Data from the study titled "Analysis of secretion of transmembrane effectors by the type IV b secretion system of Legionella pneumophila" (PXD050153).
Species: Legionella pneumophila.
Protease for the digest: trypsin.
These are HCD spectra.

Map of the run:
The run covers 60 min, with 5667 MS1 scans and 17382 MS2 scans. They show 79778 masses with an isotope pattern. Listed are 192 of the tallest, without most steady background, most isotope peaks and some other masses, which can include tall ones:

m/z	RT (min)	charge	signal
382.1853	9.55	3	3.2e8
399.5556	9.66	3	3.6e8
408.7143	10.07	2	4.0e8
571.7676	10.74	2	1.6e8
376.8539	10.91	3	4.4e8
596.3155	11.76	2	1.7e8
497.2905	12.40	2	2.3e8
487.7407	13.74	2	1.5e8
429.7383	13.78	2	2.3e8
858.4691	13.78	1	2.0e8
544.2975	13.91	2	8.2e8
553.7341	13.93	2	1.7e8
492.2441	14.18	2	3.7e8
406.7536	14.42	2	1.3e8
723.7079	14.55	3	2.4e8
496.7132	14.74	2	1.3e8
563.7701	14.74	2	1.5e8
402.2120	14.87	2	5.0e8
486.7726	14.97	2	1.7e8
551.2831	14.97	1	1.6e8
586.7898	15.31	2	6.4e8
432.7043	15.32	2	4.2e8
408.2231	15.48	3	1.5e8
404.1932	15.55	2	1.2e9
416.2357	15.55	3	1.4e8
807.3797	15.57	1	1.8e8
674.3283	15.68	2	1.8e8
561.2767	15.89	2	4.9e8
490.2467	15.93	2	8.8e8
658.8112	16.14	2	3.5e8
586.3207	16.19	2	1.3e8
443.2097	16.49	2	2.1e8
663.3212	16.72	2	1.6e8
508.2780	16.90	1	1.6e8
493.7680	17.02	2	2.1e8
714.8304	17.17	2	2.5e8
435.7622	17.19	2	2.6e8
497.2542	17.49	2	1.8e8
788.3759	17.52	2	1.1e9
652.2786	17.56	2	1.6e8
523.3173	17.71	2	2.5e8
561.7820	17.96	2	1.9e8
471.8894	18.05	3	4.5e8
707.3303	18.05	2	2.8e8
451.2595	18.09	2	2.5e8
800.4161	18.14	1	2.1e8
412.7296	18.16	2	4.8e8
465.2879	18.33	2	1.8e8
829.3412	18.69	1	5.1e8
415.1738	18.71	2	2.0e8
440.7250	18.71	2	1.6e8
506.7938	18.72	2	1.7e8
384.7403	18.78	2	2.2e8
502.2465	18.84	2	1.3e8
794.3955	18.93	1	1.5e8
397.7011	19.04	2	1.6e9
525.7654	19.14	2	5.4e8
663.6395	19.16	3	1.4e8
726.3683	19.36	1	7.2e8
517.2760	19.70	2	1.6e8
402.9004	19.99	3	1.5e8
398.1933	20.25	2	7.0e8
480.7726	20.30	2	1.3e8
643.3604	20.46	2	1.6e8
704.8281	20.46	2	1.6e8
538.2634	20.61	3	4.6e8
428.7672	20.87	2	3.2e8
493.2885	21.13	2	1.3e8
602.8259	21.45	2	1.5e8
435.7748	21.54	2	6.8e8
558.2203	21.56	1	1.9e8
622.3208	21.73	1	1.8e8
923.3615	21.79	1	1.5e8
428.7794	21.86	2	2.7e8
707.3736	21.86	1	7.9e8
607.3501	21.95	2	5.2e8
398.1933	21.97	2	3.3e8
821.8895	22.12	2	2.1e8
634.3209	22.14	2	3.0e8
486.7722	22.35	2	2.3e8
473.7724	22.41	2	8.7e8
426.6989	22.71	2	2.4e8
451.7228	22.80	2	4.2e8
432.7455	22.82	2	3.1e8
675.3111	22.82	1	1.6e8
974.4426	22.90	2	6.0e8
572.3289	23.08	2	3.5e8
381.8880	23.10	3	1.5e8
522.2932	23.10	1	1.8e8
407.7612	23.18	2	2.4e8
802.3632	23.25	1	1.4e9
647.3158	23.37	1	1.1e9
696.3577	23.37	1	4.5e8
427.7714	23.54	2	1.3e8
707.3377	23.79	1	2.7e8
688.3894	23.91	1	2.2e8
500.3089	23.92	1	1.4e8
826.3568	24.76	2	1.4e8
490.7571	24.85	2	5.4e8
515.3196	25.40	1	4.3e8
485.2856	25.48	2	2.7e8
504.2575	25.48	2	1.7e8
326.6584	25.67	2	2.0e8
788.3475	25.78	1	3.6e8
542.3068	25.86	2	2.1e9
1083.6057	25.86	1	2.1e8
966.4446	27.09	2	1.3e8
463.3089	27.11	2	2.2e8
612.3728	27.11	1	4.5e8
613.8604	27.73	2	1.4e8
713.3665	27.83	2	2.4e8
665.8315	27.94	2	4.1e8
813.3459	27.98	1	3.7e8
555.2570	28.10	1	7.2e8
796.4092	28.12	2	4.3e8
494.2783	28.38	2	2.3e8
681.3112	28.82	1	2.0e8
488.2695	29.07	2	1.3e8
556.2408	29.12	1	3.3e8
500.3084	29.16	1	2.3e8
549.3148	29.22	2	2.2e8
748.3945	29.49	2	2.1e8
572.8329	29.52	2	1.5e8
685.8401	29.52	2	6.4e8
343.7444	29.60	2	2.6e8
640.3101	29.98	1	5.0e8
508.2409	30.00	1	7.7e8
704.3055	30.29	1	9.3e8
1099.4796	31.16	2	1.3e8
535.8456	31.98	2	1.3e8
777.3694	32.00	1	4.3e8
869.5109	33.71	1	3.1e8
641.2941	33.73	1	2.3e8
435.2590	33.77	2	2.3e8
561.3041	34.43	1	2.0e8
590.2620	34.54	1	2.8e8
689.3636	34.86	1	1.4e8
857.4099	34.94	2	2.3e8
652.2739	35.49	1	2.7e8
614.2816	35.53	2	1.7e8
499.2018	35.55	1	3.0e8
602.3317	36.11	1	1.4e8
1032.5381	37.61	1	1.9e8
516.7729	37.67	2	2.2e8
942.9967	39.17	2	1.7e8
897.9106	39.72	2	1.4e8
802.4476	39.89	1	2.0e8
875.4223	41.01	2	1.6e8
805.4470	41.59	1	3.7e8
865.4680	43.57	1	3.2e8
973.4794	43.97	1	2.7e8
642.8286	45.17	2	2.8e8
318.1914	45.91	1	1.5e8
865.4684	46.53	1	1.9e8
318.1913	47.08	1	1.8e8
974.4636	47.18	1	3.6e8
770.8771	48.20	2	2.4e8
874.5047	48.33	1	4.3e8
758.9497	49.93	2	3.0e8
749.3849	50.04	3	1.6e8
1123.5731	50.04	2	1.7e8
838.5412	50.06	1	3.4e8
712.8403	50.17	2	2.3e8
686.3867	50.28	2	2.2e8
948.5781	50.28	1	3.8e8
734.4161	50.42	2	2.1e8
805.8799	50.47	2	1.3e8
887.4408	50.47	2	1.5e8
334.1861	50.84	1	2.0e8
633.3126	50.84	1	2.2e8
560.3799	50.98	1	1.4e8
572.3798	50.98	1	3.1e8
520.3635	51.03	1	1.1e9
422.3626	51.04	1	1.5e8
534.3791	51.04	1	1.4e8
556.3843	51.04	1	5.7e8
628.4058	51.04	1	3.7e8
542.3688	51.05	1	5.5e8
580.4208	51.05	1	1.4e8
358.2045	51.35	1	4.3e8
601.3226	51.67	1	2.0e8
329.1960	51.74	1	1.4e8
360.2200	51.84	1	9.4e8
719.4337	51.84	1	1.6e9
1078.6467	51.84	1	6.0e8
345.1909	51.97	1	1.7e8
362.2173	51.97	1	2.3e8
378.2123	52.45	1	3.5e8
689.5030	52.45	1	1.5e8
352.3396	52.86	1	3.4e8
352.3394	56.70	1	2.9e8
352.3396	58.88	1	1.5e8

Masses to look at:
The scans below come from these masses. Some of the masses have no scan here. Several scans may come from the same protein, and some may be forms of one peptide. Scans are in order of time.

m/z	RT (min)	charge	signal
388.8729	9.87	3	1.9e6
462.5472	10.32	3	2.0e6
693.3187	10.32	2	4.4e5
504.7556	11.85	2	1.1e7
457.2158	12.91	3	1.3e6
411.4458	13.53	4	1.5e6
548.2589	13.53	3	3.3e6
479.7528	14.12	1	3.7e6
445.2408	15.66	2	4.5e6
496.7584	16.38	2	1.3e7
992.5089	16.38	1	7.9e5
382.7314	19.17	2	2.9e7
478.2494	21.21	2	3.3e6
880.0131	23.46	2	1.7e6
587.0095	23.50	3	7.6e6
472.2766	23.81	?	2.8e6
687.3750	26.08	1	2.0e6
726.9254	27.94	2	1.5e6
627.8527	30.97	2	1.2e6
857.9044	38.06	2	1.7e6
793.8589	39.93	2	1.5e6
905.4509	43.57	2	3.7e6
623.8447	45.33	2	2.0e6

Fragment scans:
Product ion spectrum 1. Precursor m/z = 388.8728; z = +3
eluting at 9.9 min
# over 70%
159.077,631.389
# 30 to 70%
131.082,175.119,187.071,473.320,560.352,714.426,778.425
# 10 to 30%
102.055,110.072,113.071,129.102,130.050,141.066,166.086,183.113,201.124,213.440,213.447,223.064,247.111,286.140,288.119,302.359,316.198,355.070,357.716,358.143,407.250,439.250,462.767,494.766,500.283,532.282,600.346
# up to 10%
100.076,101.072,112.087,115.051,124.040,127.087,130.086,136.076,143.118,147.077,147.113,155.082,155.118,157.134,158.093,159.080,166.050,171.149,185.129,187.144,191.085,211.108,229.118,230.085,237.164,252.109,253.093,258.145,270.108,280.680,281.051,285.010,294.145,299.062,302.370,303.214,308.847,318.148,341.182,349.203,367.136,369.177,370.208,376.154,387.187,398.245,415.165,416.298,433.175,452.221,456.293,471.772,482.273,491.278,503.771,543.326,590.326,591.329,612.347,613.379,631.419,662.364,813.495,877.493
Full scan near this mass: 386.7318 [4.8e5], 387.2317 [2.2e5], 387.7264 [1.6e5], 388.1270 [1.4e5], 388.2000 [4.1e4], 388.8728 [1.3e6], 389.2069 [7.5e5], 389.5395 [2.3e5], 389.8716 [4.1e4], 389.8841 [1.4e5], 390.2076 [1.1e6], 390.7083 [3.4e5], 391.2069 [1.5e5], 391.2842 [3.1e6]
Labelled peaks: y1 (175.119), y2 (303.214), y3 (416.298), y4 (473.320), y4^2 (237.164), y5 (560.352), y5^2 (280.680), y6 (631.389), y6^2 (316.198), y7 (778.425), y8 (877.493), y8^2 (439.250), y9^2 (503.771), y10^2 (532.282), b2 (159.077), b3 (288.119), b4 (387.187), y1-NH3 (158.093), y4-NH3 (456.293), y5-NH3 (543.326), y6-H2O (613.379), y7-CH4SO (714.426), y8-CH4SO (813.495), y8-CH4SO^2 (407.250), y9-CH4SO^2 (471.772), y9-H2O^2 (494.766), y10-CH4SO^2 (500.283), b2-H2O (141.066), b3-H2O (270.108), b4-H2O (369.177), a2 (131.082), internal GE (187.071), internal EV-CO (201.124), internal EV-H2O (211.108), internal EV (229.118), internal VM[+15.9949] (247.111), internal SGL (258.145), internal GEV (286.140), internal VM[+15.9949]A (318.148), internal EVM[+15.9949]-H2O (358.143), internal EVM[+15.9949] (376.154), internal GEVM[+15.9949] (433.175), imm E (102.055), imm R-NH3 (112.087)
Peptide: TGEVM[+15.9949]ASGLKR (prob. 99%)
From: Succinate dehydrogenase flavoprotein subunit (sdhA, Q5ZY43)

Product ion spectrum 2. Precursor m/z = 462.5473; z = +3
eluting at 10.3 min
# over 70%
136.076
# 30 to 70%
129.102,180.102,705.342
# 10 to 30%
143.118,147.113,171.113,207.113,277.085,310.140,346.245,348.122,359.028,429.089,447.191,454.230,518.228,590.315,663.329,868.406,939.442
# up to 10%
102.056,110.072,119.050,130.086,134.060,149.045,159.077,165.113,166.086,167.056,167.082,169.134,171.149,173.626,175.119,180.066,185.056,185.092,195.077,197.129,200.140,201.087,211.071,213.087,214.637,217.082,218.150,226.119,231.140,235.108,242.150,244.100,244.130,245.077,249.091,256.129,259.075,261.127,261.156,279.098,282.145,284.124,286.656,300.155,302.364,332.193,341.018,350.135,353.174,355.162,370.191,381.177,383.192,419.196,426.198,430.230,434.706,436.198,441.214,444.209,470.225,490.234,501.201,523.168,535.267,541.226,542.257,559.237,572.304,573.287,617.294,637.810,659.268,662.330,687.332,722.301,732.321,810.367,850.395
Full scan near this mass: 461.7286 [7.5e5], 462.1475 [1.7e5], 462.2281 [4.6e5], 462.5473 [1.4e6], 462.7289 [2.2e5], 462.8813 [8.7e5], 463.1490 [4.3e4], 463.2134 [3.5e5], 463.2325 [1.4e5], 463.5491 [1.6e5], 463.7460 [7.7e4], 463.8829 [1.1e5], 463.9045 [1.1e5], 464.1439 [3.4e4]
Labelled peaks: y1 (147.113), y2 (218.150), y3 (346.245), y3^2 (173.626), y4^2 (231.140), y5 (590.315), y6 (705.342), y6^2 (353.174), y7 (868.406), y7^2 (434.706), y8 (939.442), y8^2 (470.225), b2 (277.085), b3 (348.122), b4 (447.191), b5 (518.228), y1-H2O (129.102), y1-NH3 (130.086), y2-H2O (200.140), y3-NH3^2 (165.113), y5-H2O (572.304), y5-NH3 (573.287), y5-H2O^2 (286.656), y6-H2O (687.332), y7-H2O (850.395), y7-NH3^2 (426.198), b2-CH4SO (213.087), b2-H2O (259.075), b3-CH4SO (284.124), b4-CH4SO (383.192), b5-CH4SO (454.230), b6-CH4SO (617.294), b7-CH4SO (732.321), a2 (249.091), a4 (419.196), a5 (490.234), p-CH4SO^3 (441.214), internal AV-CO (143.118), internal AV (171.113), internal EA (201.087), internal AY-CO (207.113), internal DE-CO (217.082), internal AY (235.108), internal AVA (242.150), internal DK (244.130), internal DE (245.077), internal YD (279.098), internal EAV-H2O (282.145), internal EAV (300.155), internal AYD (350.135), internal EDKA (444.209), internal YDED (523.168), imm E (102.056), imm Y (136.076)
Peptide: M[+15.9949]EAVAYDEDKAK (prob. 99%)
From: Cytochrome c oxidase assembly protein CtaG (C3928_15330, A0A2S6ELT0)

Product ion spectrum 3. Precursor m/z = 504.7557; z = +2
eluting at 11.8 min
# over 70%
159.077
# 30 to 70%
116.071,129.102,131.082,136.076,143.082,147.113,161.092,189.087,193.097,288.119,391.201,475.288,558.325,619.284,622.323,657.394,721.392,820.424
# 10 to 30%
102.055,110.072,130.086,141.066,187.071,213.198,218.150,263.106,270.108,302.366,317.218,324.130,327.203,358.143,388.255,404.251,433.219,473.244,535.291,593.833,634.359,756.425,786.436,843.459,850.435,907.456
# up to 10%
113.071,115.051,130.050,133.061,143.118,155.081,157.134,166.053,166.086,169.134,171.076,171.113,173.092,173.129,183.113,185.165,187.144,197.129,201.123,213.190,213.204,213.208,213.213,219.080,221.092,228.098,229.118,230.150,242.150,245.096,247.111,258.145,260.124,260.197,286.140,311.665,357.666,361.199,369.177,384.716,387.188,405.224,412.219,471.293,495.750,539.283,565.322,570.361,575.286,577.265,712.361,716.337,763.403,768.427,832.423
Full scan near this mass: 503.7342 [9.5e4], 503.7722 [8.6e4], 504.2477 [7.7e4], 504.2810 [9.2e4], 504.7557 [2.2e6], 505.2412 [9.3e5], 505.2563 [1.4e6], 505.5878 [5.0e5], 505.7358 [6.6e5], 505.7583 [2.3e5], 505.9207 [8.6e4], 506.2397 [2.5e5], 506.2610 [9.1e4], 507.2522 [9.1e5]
Against scan 1, this peptide measures about 156.10 Da lighter. Shared peaks include that scan's b2, b3 and b4. Shifted by that mass: scan 1's y2 to 147.113 (y1 here), y3 to 260.197 (y2 here), y4 to 317.218 (y3 here), y5 to 404.251 (y4 here), y6 to 475.288 (y5 here).
Labelled peaks: y1 (147.113), y2 (260.197), y3 (317.218), y4 (404.251), y5 (475.288), y6 (622.323), y6^2 (311.665), y7 (721.392), y7^2 (361.199), y8 (850.435), y9 (907.456), b2 (159.077), b3 (288.119), b4 (387.188), y1-H2O (129.102), y1-NH3 (130.086), y6-CH4SO (558.325), y7-CH4SO (657.394), y8-CH4SO (786.436), y8-H2O (832.423), y9-CH4SO (843.459), b2-H2O (141.066), b3-H2O (270.108), b4-H2O (369.177), a2 (131.082), a3 (260.124), p-H2O^2 (495.750), internal SGL (258.145), internal GEV (286.140), imm E (102.055)
Peptide: TGEVM[+15.9949]ASGLK (prob. 99%)
From: Succinate dehydrogenase flavoprotein subunit (sdhA, Q5ZY43)

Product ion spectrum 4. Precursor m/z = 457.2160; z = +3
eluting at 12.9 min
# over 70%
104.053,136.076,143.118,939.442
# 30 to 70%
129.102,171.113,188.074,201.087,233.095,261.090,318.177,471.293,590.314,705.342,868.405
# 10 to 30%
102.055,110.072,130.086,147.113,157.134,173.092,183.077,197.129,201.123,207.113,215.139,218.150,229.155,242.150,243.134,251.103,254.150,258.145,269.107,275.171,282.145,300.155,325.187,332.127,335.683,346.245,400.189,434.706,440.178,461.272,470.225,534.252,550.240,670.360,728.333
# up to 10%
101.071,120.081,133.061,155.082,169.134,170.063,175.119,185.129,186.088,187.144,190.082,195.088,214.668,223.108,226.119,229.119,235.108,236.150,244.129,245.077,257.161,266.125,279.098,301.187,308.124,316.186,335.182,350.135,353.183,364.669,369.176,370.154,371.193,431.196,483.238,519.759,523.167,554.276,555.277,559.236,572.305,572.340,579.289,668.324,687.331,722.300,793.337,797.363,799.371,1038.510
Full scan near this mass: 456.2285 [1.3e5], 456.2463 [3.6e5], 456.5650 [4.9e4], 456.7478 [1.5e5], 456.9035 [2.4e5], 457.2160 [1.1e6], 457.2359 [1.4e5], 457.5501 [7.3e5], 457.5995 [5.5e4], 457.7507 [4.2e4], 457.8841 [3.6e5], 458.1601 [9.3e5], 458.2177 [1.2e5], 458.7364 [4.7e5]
Against scan 2, the neutral mass is about 15.99 Da lighter. Recurring here: scan 2's y2, y3, y5, y6, y7, y7^2, y8 and y8^2. Shifted by that mass: that scan's b2 to 261.090, b3 to 332.127, b4 to 431.196.
Labelled peaks: y1 (147.113), y2 (218.150), y3 (346.245), y4 (461.272), y5 (590.314), y6 (705.342), y7 (868.405), y7^2 (434.706), y8 (939.442), y8^2 (470.225), y9 (1038.510), y9^2 (519.759), y10^2 (555.277), b2 (261.090), b3 (332.127), b4 (431.196), y1-H2O (129.102), y1-NH3 (130.086), y2-NH3 (201.123), y5-H2O (572.305), y6-H2O (687.331), a2 (233.095), internal AV-CO (143.118), internal AV (171.113), internal EA-CO (173.092), internal EA-H2O (183.077), internal EA (201.087), internal AY-CO (207.113), internal AY (235.108), internal AVA (242.150), internal DK (244.129), internal DE (245.077), internal YD-CO (251.103), internal YD (279.098), internal EAV-H2O (282.145), internal EAV (300.155), internal AYD (350.135), internal EAVA (371.193), internal YDED (523.167), imm E (102.055), imm M (104.053), imm Y (136.076)
Peptide: MEAVAYDEDKAK (prob. 99%)
From: Cytochrome c oxidase assembly protein CtaG (C3928_15330, A0A2S6ELT0)

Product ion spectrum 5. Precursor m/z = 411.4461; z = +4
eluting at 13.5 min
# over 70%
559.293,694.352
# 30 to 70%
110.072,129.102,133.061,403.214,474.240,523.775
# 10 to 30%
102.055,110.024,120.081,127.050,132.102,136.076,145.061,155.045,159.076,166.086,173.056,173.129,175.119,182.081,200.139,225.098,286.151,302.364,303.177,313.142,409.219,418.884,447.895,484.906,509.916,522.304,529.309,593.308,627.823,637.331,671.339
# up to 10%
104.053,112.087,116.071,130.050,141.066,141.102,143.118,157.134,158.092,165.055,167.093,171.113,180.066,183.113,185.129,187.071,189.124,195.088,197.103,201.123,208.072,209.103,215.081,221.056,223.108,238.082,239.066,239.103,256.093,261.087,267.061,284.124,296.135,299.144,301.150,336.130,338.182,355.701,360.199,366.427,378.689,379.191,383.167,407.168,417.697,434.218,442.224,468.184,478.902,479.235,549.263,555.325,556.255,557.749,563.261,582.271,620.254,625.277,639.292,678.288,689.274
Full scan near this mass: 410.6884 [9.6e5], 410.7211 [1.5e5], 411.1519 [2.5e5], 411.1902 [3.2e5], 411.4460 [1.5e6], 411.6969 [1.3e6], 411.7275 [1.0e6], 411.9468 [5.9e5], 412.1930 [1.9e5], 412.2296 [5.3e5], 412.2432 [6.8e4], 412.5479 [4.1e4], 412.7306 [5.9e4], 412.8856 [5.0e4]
Labelled peaks: y1 (175.119), y2 (303.177), y3 (434.218), y4 (563.261), y5 (678.288), y6^2 (417.697), y7^2 (474.240), y8^2 (523.775), y9^2 (559.293), y10^2 (627.823), y10^3 (418.884), y11^2 (671.339), y11^3 (447.895), y13^3 (509.916), b2 (173.056), y1-NH3 (158.092), y2-NH3 (286.151), b2-H2O (155.045), a2 (145.061), internal SHA (296.135), imm E (102.055), imm M (104.053), imm H (110.072), imm R-NH3 (112.087)
Peptide: DGESHAVIRDEMQR (prob. 99%)
From: Succinate dehydrogenase flavoprotein subunit (sdhA, Q5ZY43)

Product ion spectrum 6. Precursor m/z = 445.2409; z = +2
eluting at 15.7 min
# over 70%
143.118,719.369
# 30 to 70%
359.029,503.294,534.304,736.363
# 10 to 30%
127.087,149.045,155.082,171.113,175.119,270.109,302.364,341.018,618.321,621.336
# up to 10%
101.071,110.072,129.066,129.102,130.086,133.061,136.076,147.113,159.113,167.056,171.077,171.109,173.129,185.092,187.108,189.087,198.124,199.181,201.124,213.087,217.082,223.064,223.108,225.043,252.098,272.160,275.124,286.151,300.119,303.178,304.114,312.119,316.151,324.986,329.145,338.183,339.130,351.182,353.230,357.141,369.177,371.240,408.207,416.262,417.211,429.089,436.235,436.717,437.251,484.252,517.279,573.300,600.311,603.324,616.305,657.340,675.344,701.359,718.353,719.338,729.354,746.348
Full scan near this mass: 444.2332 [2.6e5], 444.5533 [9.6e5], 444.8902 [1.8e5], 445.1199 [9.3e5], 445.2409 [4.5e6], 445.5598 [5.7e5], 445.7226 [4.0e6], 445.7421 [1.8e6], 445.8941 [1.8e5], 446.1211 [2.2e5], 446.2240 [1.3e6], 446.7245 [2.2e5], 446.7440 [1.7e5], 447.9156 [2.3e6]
Labelled peaks: y1 (175.119), y2 (303.178), y3 (416.262), y4 (503.294), y5 (618.321), y6 (719.369), b2 (171.113), b3 (272.160), y2-NH3 (286.151), y5-H2O (600.311), y6-H2O (701.359), y6-H2O^2 (351.182), b4-H2O (369.177), a2 (143.118), p-H2O^2 (436.235), internal SI-CO (173.129), internal TD-CO (189.087), internal SI (201.124), internal TD (217.082), internal TDS (304.114), internal DSI (316.151), imm Q (101.071)
Peptide: GITDSIQR (prob. 95%)
From: Lysophospholipase (C3928_11930, A0A2S6EX46)

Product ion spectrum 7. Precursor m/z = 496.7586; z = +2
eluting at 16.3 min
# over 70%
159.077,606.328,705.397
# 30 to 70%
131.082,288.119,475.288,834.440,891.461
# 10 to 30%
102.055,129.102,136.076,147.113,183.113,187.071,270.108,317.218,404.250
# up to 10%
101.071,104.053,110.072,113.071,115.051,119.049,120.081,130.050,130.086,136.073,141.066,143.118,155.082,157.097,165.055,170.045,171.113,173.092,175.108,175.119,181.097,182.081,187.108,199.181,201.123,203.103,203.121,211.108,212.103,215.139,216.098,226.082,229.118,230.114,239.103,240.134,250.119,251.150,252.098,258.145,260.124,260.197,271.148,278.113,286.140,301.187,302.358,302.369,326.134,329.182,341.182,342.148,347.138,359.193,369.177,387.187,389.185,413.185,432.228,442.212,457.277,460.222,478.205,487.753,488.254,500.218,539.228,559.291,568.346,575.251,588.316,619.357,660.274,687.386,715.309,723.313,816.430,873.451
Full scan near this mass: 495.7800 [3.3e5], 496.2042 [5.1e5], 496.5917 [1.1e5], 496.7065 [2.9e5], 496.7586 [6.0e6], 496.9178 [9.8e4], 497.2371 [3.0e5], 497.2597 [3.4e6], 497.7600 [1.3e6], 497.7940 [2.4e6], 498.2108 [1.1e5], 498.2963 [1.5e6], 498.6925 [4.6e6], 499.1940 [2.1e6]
Against scan 3, this peptide measures about 15.99 Da lighter. Recurring here: scan 3's b2, b3, b4, y1, y2, y3, y4 and y5. Shifted by that mass: scan 3's y6 to 606.328, y7 to 705.397, y8 to 834.440, y9 to 891.461.
Labelled peaks: y1 (147.113), y2 (260.197), y3 (317.218), y4 (404.250), y5 (475.288), y6 (606.328), y7 (705.397), y8 (834.440), y9 (891.461), b2 (159.077), b3 (288.119), b4 (387.187), y1-H2O (129.102), y1-NH3 (130.086), y5-H2O (457.277), y6-H2O (588.316), y7-H2O (687.386), y8-H2O (816.430), y9-H2O (873.451), b2-H2O (141.066), b3-H2O (270.108), b4-H2O (369.177), b5-H2O (500.218), b8-H2O (715.309), a2 (131.082), a3 (260.124), a4 (359.193), p-H2O^2 (487.753), internal GL-CO (143.118), internal GL (171.113), internal GE (187.071), internal EV-CO (201.123), internal EV-H2O (211.108), internal ASG (216.098), internal EV (229.118), internal SGL-H2O (240.134), internal SGL (258.145), internal GEV (286.140), internal ASGL (329.182), internal MASG (347.138), internal VMAS (389.185), imm E (102.055), imm M (104.053), p-H2O^2 13C (488.254)
Peptide: TGEVMASGLK (prob. 99%)
From: Succinate dehydrogenase flavoprotein subunit (sdhA, Q5ZY43)

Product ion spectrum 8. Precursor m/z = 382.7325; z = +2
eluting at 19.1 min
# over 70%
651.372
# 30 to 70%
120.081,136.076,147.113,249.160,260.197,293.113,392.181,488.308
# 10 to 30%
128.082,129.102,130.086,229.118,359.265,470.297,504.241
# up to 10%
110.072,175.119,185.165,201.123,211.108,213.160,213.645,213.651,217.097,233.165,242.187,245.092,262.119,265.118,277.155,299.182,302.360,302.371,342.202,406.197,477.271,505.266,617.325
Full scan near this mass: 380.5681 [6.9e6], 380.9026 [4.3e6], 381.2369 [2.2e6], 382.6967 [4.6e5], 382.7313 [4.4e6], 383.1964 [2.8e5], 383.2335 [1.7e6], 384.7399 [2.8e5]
Labelled peaks: nothing assigned
Peptide: no peptide assigned

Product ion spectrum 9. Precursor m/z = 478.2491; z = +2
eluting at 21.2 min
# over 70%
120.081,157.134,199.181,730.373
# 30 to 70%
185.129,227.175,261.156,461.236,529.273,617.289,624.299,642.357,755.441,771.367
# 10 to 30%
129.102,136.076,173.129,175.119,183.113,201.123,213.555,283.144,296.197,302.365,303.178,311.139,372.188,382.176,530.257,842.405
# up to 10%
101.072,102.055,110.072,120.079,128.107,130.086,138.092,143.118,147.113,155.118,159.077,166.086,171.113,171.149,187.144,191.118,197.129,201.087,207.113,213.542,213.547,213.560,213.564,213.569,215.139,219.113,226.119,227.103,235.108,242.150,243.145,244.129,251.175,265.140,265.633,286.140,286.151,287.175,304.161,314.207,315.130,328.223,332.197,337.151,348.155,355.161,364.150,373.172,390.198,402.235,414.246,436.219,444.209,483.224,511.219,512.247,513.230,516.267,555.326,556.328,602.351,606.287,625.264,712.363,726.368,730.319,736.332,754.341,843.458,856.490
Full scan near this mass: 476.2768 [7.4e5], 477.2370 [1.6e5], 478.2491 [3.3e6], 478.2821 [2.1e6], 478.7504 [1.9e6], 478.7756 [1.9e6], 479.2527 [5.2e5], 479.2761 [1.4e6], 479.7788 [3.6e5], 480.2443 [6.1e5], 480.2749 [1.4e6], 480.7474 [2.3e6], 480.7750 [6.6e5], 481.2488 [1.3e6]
Labelled peaks: y1 (147.113), y2 (261.156), y3 (390.198), y4 (461.236), y5 (624.299), y6 (771.367), y7 (842.405), b2 (185.129), b3 (332.197), y1-H2O (129.102), y1-NH3 (130.086), y2-H2O (243.145), y2-NH3 (244.129), y3-H2O (372.188), y3-NH3 (373.172), y4-NH3 (444.209), y5-H2O (606.287), y6-NH3 (754.341), a2 (157.134), internal AEN (315.130), internal YAE (364.150), internal AFY (382.176), internal FYAE (511.219), imm E (102.055), imm F (120.081), imm Y (136.076)
Peptide: LAFYAENK (prob. 99%)
From: Cytochrome c oxidase assembly protein CtaG (C3928_15330, A0A2S6ELT0)

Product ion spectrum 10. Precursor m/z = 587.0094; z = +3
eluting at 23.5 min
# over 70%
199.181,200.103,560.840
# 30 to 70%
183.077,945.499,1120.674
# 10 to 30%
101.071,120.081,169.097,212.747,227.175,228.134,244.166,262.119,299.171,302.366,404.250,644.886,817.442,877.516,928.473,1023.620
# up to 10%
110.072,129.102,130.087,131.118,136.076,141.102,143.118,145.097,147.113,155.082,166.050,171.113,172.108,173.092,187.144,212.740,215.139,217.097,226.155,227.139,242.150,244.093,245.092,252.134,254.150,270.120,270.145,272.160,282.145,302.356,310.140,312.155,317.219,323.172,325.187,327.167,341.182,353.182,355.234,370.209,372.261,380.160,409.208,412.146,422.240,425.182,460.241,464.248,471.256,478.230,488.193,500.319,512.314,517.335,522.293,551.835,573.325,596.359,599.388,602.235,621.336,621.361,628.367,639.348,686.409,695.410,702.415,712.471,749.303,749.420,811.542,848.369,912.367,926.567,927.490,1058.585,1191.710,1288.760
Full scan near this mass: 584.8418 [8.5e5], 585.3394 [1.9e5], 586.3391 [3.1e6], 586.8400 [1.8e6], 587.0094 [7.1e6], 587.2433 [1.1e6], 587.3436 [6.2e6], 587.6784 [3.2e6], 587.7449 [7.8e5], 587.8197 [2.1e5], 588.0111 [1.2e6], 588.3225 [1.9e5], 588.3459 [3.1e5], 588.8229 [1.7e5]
Labelled peaks: y1 (147.113), y2 (244.166), y3 (372.261), y4 (500.319), y5 (599.388), y6 (712.471), y7 (811.542), y8 (926.567), y9 (1023.620), y9^2 (512.314), y10 (1120.674), y10^2 (560.840), y11 (1191.710), y11^2 (596.359), y12 (1288.760), y12^2 (644.886), y13^2 (695.410), b2 (200.103), b3 (299.171), b4 (370.209), b5 (471.256), b7 (639.348), y1-H2O (129.102), y1-NH3 (130.087), y2-H2O (226.155), y2-NH3 (227.139), y3-NH3 (355.234), y4-NH3^2 (242.150), y10-H2O^2 (551.835), y13-H2O^2 (686.409), b2-NH3 (183.077), b3-NH3 (282.145), b4-NH3 (353.182), b7-H2O (621.336), b15-H2O^2 (749.420), a2 (172.108), internal PA-CO (141.102), internal VA-CO (143.118), internal AT-CO (145.097), internal AT-H2O (155.082), internal PA (169.097), internal VA (171.113), internal AT (173.092), internal QV (228.134), internal ATP-H2O (252.134), internal VAT-H2O (254.150), internal ATP (270.145), internal VAT (272.160), internal PPD (310.140), internal PDV (312.155), internal ATPA (341.182), internal PPDV (409.208), internal PAPPD (478.230), internal PPDVI (522.293), internal PPDVIV (621.361), imm Q (101.071)
Peptide: AQVATPAPPDVIVQKPK (prob. 99%)
From: Efflux RND transporter periplasmic adaptor subunit (lmxE, Q8RNR1)
Probable co-eluting peptide: IIQDNAISGLK, 2+, precursor 586.34. Ions: b2 (227.175), y3 (317.219), y4 (404.250), y5 (517.335), y7 (702.415), y8 (817.442), y9 (945.499), y10 (1058.585)

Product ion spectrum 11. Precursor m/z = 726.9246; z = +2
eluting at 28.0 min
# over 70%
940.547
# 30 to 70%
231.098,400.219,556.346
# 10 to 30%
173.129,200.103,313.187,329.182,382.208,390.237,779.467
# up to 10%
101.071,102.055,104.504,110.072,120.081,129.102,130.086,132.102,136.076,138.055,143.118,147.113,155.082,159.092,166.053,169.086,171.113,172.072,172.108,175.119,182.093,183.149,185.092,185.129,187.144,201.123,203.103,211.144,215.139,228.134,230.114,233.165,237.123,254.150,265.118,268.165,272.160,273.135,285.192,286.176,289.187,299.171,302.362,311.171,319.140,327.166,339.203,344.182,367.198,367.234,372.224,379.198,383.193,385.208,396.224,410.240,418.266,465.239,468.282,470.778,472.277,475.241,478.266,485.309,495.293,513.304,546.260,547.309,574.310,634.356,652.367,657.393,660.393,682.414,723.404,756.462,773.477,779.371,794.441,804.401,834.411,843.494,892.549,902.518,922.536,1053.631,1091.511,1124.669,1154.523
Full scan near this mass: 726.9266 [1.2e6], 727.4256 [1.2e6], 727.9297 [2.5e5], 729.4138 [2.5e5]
Labelled peaks: y1 (147.113), y3 (289.187), y6 (556.346), y7 (657.393), y8 (756.462), y9 (843.494), y10 (940.547), y10^2 (470.778), y11 (1053.631), y12 (1124.669), b2 (201.123), b3 (329.182), b4 (400.219), b5 (513.304), y1-H2O (129.102), y1-NH3 (130.086), y3-NH3 (272.160), y10-H2O (922.536), b3-H2O (311.171), b4-H2O (382.208), b4-NH3 (383.193), b5-H2O (495.293), a2 (173.129), a4 (372.224), a5 (485.309), internal GI-CO (143.118), internal PG (155.082), internal GI (171.113), internal QA-CO (172.108), internal IP-CO (183.149), internal PS (185.092), internal AI (185.129), internal QA (200.103), internal IP (211.144), internal VQ (228.134), internal PGI (268.165), internal VQA (299.171), internal QAI (313.187), internal PGIA (339.203), internal PSVT (385.208), internal QAIP (410.240), imm Q (101.071)
Peptide: TVQAIPSVTPGIAAK (prob. 99%)
From: Cytochrome c oxidase assembly protein CtaG (C3928_15330, A0A2S6ELT0)

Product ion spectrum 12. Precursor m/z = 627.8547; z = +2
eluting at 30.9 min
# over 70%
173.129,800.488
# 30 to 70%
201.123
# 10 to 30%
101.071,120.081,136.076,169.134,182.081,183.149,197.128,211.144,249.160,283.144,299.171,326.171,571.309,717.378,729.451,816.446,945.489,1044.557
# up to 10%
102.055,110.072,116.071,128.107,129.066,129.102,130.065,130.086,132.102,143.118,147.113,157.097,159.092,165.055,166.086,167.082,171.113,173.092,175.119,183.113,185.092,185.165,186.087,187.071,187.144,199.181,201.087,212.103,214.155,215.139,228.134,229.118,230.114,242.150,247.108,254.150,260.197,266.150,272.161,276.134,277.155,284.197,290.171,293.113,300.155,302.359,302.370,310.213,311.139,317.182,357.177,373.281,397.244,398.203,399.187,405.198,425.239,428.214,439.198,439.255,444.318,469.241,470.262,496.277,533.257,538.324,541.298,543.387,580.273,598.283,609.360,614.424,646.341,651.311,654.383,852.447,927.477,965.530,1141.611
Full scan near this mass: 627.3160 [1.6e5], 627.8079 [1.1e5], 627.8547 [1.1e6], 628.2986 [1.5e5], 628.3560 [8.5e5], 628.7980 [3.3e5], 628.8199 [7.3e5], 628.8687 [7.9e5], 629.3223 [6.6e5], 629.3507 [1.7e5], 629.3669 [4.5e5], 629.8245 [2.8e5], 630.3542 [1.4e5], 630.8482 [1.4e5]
Labelled peaks: y1 (147.113), y2 (290.171), y3 (405.198), y4 (533.257), y5 (646.341), y6 (717.378), y7 (816.446), y8 (945.489), y9 (1044.557), y10 (1141.611), y10^2 (571.309), b2 (211.144), b3 (310.213), b4 (439.255), b5 (538.324), b6 (609.360), b9 (965.530), y1-H2O (129.102), y1-NH3 (130.086), y2-H2O (272.161), y8-H2O (927.477), a2 (183.149), internal VAL (284.197), internal EVA (300.155), internal PVE (326.171), internal LQD (357.177), internal PVEV (425.239), internal ALQD (428.214), internal PVEVA (496.277), imm Q (101.071), imm E (102.055)
Peptide: IPVEVALQDE[+14.0157]K (prob. 90%)
From: Efflux RND transporter periplasmic adaptor subunit (lmxE, Q8RNR1)

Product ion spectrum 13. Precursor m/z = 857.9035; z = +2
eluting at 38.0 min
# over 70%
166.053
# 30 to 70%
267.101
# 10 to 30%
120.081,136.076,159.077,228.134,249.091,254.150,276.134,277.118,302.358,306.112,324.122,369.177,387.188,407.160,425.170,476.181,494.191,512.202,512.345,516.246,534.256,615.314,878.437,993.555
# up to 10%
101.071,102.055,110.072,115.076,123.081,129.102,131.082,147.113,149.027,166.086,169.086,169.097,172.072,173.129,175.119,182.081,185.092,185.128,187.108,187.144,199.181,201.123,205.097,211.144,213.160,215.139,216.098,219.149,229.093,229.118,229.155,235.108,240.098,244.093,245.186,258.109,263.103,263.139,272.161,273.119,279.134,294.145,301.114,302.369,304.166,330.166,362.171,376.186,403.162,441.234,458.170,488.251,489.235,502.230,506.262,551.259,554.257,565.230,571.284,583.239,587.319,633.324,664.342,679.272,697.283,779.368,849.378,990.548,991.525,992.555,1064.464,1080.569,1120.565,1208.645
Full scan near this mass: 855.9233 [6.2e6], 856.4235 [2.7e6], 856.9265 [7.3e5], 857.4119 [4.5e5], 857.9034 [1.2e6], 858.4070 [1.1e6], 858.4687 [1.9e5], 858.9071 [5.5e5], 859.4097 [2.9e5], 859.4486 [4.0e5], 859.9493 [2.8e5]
Labelled peaks: y1 (166.053), y2 (267.101), y3 (324.122), y4 (425.170), y5 (512.202), y6 (583.239), y7 (697.283), b2 (159.077), b3 (272.161), b4 (387.188), b5 (534.256), b6 (633.324), y1-CH4SO (102.055), y2-H2O (249.091), y3-H2O (306.112), y4-H2O (407.160), y5-H2O (494.191), y6-H2O (565.230), y7-H2O (679.272), y11-H2O (1064.464), b3-H2O (254.150), b4-H2O (369.177), b5-H2O (516.246), b6-H2O (615.314), a2 (131.082), a5 (506.262), internal TL-CO (187.144), internal LD-CO (201.123), internal TL (215.139), internal NT (216.098), internal LN (228.134), internal LD (229.118), internal DF-CO (235.108), internal DF (263.103), internal NTG (273.119), internal TLD (330.166), internal DFV (362.171), internal LDF (376.186), imm F (120.081)
Peptide: GTLDFVNTGLNASTGTM[+15.9949] (prob. 99%)
From: Efflux RND transporter periplasmic adaptor subunit (lmxE, Q8RNR1)

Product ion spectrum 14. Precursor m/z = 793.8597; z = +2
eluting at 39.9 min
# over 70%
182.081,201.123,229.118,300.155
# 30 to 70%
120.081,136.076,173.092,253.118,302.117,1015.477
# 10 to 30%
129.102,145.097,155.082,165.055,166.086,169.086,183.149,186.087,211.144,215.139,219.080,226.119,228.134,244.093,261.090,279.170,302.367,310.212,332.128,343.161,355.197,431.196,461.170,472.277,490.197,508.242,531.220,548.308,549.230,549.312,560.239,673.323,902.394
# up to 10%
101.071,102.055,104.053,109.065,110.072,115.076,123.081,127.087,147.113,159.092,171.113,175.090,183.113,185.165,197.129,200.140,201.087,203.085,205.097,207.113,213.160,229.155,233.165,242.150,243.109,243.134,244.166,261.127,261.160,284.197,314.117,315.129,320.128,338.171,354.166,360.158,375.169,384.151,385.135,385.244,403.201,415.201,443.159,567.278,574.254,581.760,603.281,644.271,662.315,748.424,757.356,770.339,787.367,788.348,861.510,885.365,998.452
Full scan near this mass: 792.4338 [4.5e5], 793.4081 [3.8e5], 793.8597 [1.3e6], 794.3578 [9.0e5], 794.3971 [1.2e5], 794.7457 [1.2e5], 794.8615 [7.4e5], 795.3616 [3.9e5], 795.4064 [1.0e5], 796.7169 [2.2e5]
Labelled peaks: y1 (182.081), y2 (253.118), y3 (354.166), b2 (229.118), b3 (300.155), b4 (431.196), b5 (560.239), b6 (673.323), b7 (788.348), b8 (902.394), b9 (1015.477), y5-CH4SO (508.242), b7-H2O (770.339), b8-NH3 (885.365), b9-NH3 (998.452), a2 (201.123), a4 (403.201), internal M[+15.9949]AT-H2O (302.117), internal EAM-H2O (314.117), internal M[+15.9949]AT (320.128), internal EAM (332.128), internal LDN (343.161), internal NLM[+15.9949] (375.169), internal EAME (461.170), internal DNLM[+15.9949] (490.197), imm E (102.055), imm M (104.053), imm Y (136.076)
Peptide: VEAMELDNLM[+15.9949]ATAY (prob. 99%)
From: Succinate dehydrogenase flavoprotein subunit (sdhA, Q5ZY43)

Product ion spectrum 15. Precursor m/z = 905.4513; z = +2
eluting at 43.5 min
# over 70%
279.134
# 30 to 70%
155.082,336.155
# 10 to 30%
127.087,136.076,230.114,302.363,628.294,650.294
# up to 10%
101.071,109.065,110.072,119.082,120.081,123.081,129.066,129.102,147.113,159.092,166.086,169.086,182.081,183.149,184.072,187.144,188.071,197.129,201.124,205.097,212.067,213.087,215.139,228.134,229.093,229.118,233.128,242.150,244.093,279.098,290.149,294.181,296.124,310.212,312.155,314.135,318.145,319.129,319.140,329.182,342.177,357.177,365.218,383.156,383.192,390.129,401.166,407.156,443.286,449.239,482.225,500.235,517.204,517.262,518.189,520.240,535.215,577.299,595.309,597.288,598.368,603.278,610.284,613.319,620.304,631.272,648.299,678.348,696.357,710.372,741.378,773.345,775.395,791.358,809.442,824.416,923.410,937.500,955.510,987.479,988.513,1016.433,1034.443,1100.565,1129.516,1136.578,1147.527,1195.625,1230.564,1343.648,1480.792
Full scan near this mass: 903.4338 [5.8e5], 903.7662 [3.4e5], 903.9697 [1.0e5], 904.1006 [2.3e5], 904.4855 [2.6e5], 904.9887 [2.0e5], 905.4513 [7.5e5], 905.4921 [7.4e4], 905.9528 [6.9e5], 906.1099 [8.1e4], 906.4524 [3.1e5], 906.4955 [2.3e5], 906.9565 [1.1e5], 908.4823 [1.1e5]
Labelled peaks: y1 (182.081), y2 (279.134), y3 (336.155), y4 (449.239), y5 (577.299), b2 (215.139), b9 (955.510), y3-H2O (318.145), b2-H2O (197.129), b3-H2O (310.212), b7-H2O (710.372), b8-H2O (809.442), b9-H2O (937.500), b10-H2O (1100.565), b12-H2O (1343.648), a2 (187.144), internal PDT-H2O (296.124), internal PDT (314.135), internal DQI (357.177), internal PDTS (401.166), internal QYD (407.156), internal PDTSV (500.235), internal YDQI (520.240), internal QYDQ (535.215), internal PDTSVQ (628.294), imm Q (101.071), imm Y (136.076)
Peptide: LTIPDTSVQYDQIGPY (prob. 90%)
From: Efflux RND transporter periplasmic adaptor subunit (lmxE, Q8RNR1)

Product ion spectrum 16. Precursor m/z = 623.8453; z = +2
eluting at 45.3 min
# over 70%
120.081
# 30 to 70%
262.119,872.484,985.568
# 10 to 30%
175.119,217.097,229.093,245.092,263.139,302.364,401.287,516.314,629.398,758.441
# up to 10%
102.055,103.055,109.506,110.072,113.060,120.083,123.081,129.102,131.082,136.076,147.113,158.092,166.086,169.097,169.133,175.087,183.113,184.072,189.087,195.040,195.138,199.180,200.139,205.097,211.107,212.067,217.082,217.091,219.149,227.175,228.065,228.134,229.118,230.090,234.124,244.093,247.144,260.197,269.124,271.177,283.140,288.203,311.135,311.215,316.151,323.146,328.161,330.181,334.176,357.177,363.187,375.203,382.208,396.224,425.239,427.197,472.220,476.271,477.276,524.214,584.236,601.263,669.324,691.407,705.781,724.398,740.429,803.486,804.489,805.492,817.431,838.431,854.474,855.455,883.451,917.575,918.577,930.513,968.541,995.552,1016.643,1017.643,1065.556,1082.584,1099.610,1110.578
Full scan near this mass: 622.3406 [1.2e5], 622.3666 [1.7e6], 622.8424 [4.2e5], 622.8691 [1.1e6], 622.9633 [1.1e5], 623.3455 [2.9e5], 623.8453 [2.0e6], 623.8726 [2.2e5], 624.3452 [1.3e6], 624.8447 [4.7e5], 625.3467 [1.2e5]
Labelled peaks: y1 (175.119), y2 (288.203), y3 (401.287), y4 (516.314), y5 (629.398), y6 (758.441), y7 (872.484), y8 (985.568), y9 (1099.610), b2 (262.119), b3 (375.203), y1-NH3 (158.092), y2-NH3 (271.177), y6-H2O (740.429), y7-H2O (854.474), y7-NH3 (855.455), y8-NH3 (968.541), y9-NH3 (1082.584), b2-NH3 (245.092), b4-NH3 (472.220), b5-NH3 (601.263), a2 (234.124), internal LI-CO (199.180), internal NL-CO (200.139), internal LI (227.175), internal NL (228.134), internal LD (229.118), internal NE (244.093), internal LNE (357.177), imm E (102.055), imm F (120.081)
Peptide: FNLNELDLIR (prob. 99%)
From: Efflux RND transporter periplasmic adaptor subunit (lmxE, Q8RNR1)

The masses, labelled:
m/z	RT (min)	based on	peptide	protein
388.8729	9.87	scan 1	TGEVM[+15.9949]ASGLKR	sdhA
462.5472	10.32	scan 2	M[+15.9949]EAVAYDEDKAK	Cytochrome c oxidase assembly protein CtaG (A0A2S6ELT0)
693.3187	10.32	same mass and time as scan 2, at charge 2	M[+15.9949]EAVAYDEDKAK	Cytochrome c oxidase assembly protein CtaG (A0A2S6ELT0)
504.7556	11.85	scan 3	TGEVM[+15.9949]ASGLK	sdhA
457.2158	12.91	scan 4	MEAVAYDEDKAK	Cytochrome c oxidase assembly protein CtaG (A0A2S6ELT0)
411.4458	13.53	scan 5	DGESHAVIRDEMQR	sdhA
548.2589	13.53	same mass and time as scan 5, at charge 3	DGESHAVIRDEMQR	sdhA
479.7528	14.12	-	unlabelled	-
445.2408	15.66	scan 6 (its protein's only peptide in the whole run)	GITDSIQR	Lysophospholipase (A0A2S6EX46) (rests on one peptide)
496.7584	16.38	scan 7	TGEVMASGLK	sdhA
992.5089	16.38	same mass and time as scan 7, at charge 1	TGEVMASGLK	sdhA
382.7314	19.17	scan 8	unlabelled	-
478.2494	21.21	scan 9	LAFYAENK	Cytochrome c oxidase assembly protein CtaG (A0A2S6ELT0)
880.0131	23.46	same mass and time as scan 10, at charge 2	AQVATPAPPDVIVQKPK	lmxE
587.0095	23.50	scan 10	AQVATPAPPDVIVQKPK	lmxE
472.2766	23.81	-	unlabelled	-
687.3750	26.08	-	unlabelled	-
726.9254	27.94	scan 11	TVQAIPSVTPGIAAK	Cytochrome c oxidase assembly protein CtaG (A0A2S6ELT0)
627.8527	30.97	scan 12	IPVEVALQDE[+14.0157]K	lmxE
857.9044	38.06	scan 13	GTLDFVNTGLNASTGTM[+15.9949]	lmxE
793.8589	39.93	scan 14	VEAMELDNLM[+15.9949]ATAY	sdhA
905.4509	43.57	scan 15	LTIPDTSVQYDQIGPY	lmxE
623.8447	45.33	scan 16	FNLNELDLIR	lmxE

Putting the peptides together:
- Scans 1, 3, 5, 7 and 14: 4 peptides of Succinate dehydrogenase flavoprotein subunit (sdhA, Q5ZY43). These scans cover residues 453-466, 477-487 and 512-525 of its 589 residues.
- Scans 2, 4, 9 and 11: 3 peptides of Cytochrome c oxidase assembly protein CtaG (C3928_15330, A0A2S6ELT0). These scans cover residues 48-59, 99-106 and 112-126 of its 181 residues.
- Scans 10, 12, 13, 15 and 16: 5 peptides of Efflux RND transporter periplasmic adaptor subunit (lmxE, Q8RNR1). These scans cover residues 37-53, 223-232, 250-260, 266-282 and 314-329 of its 388 residues.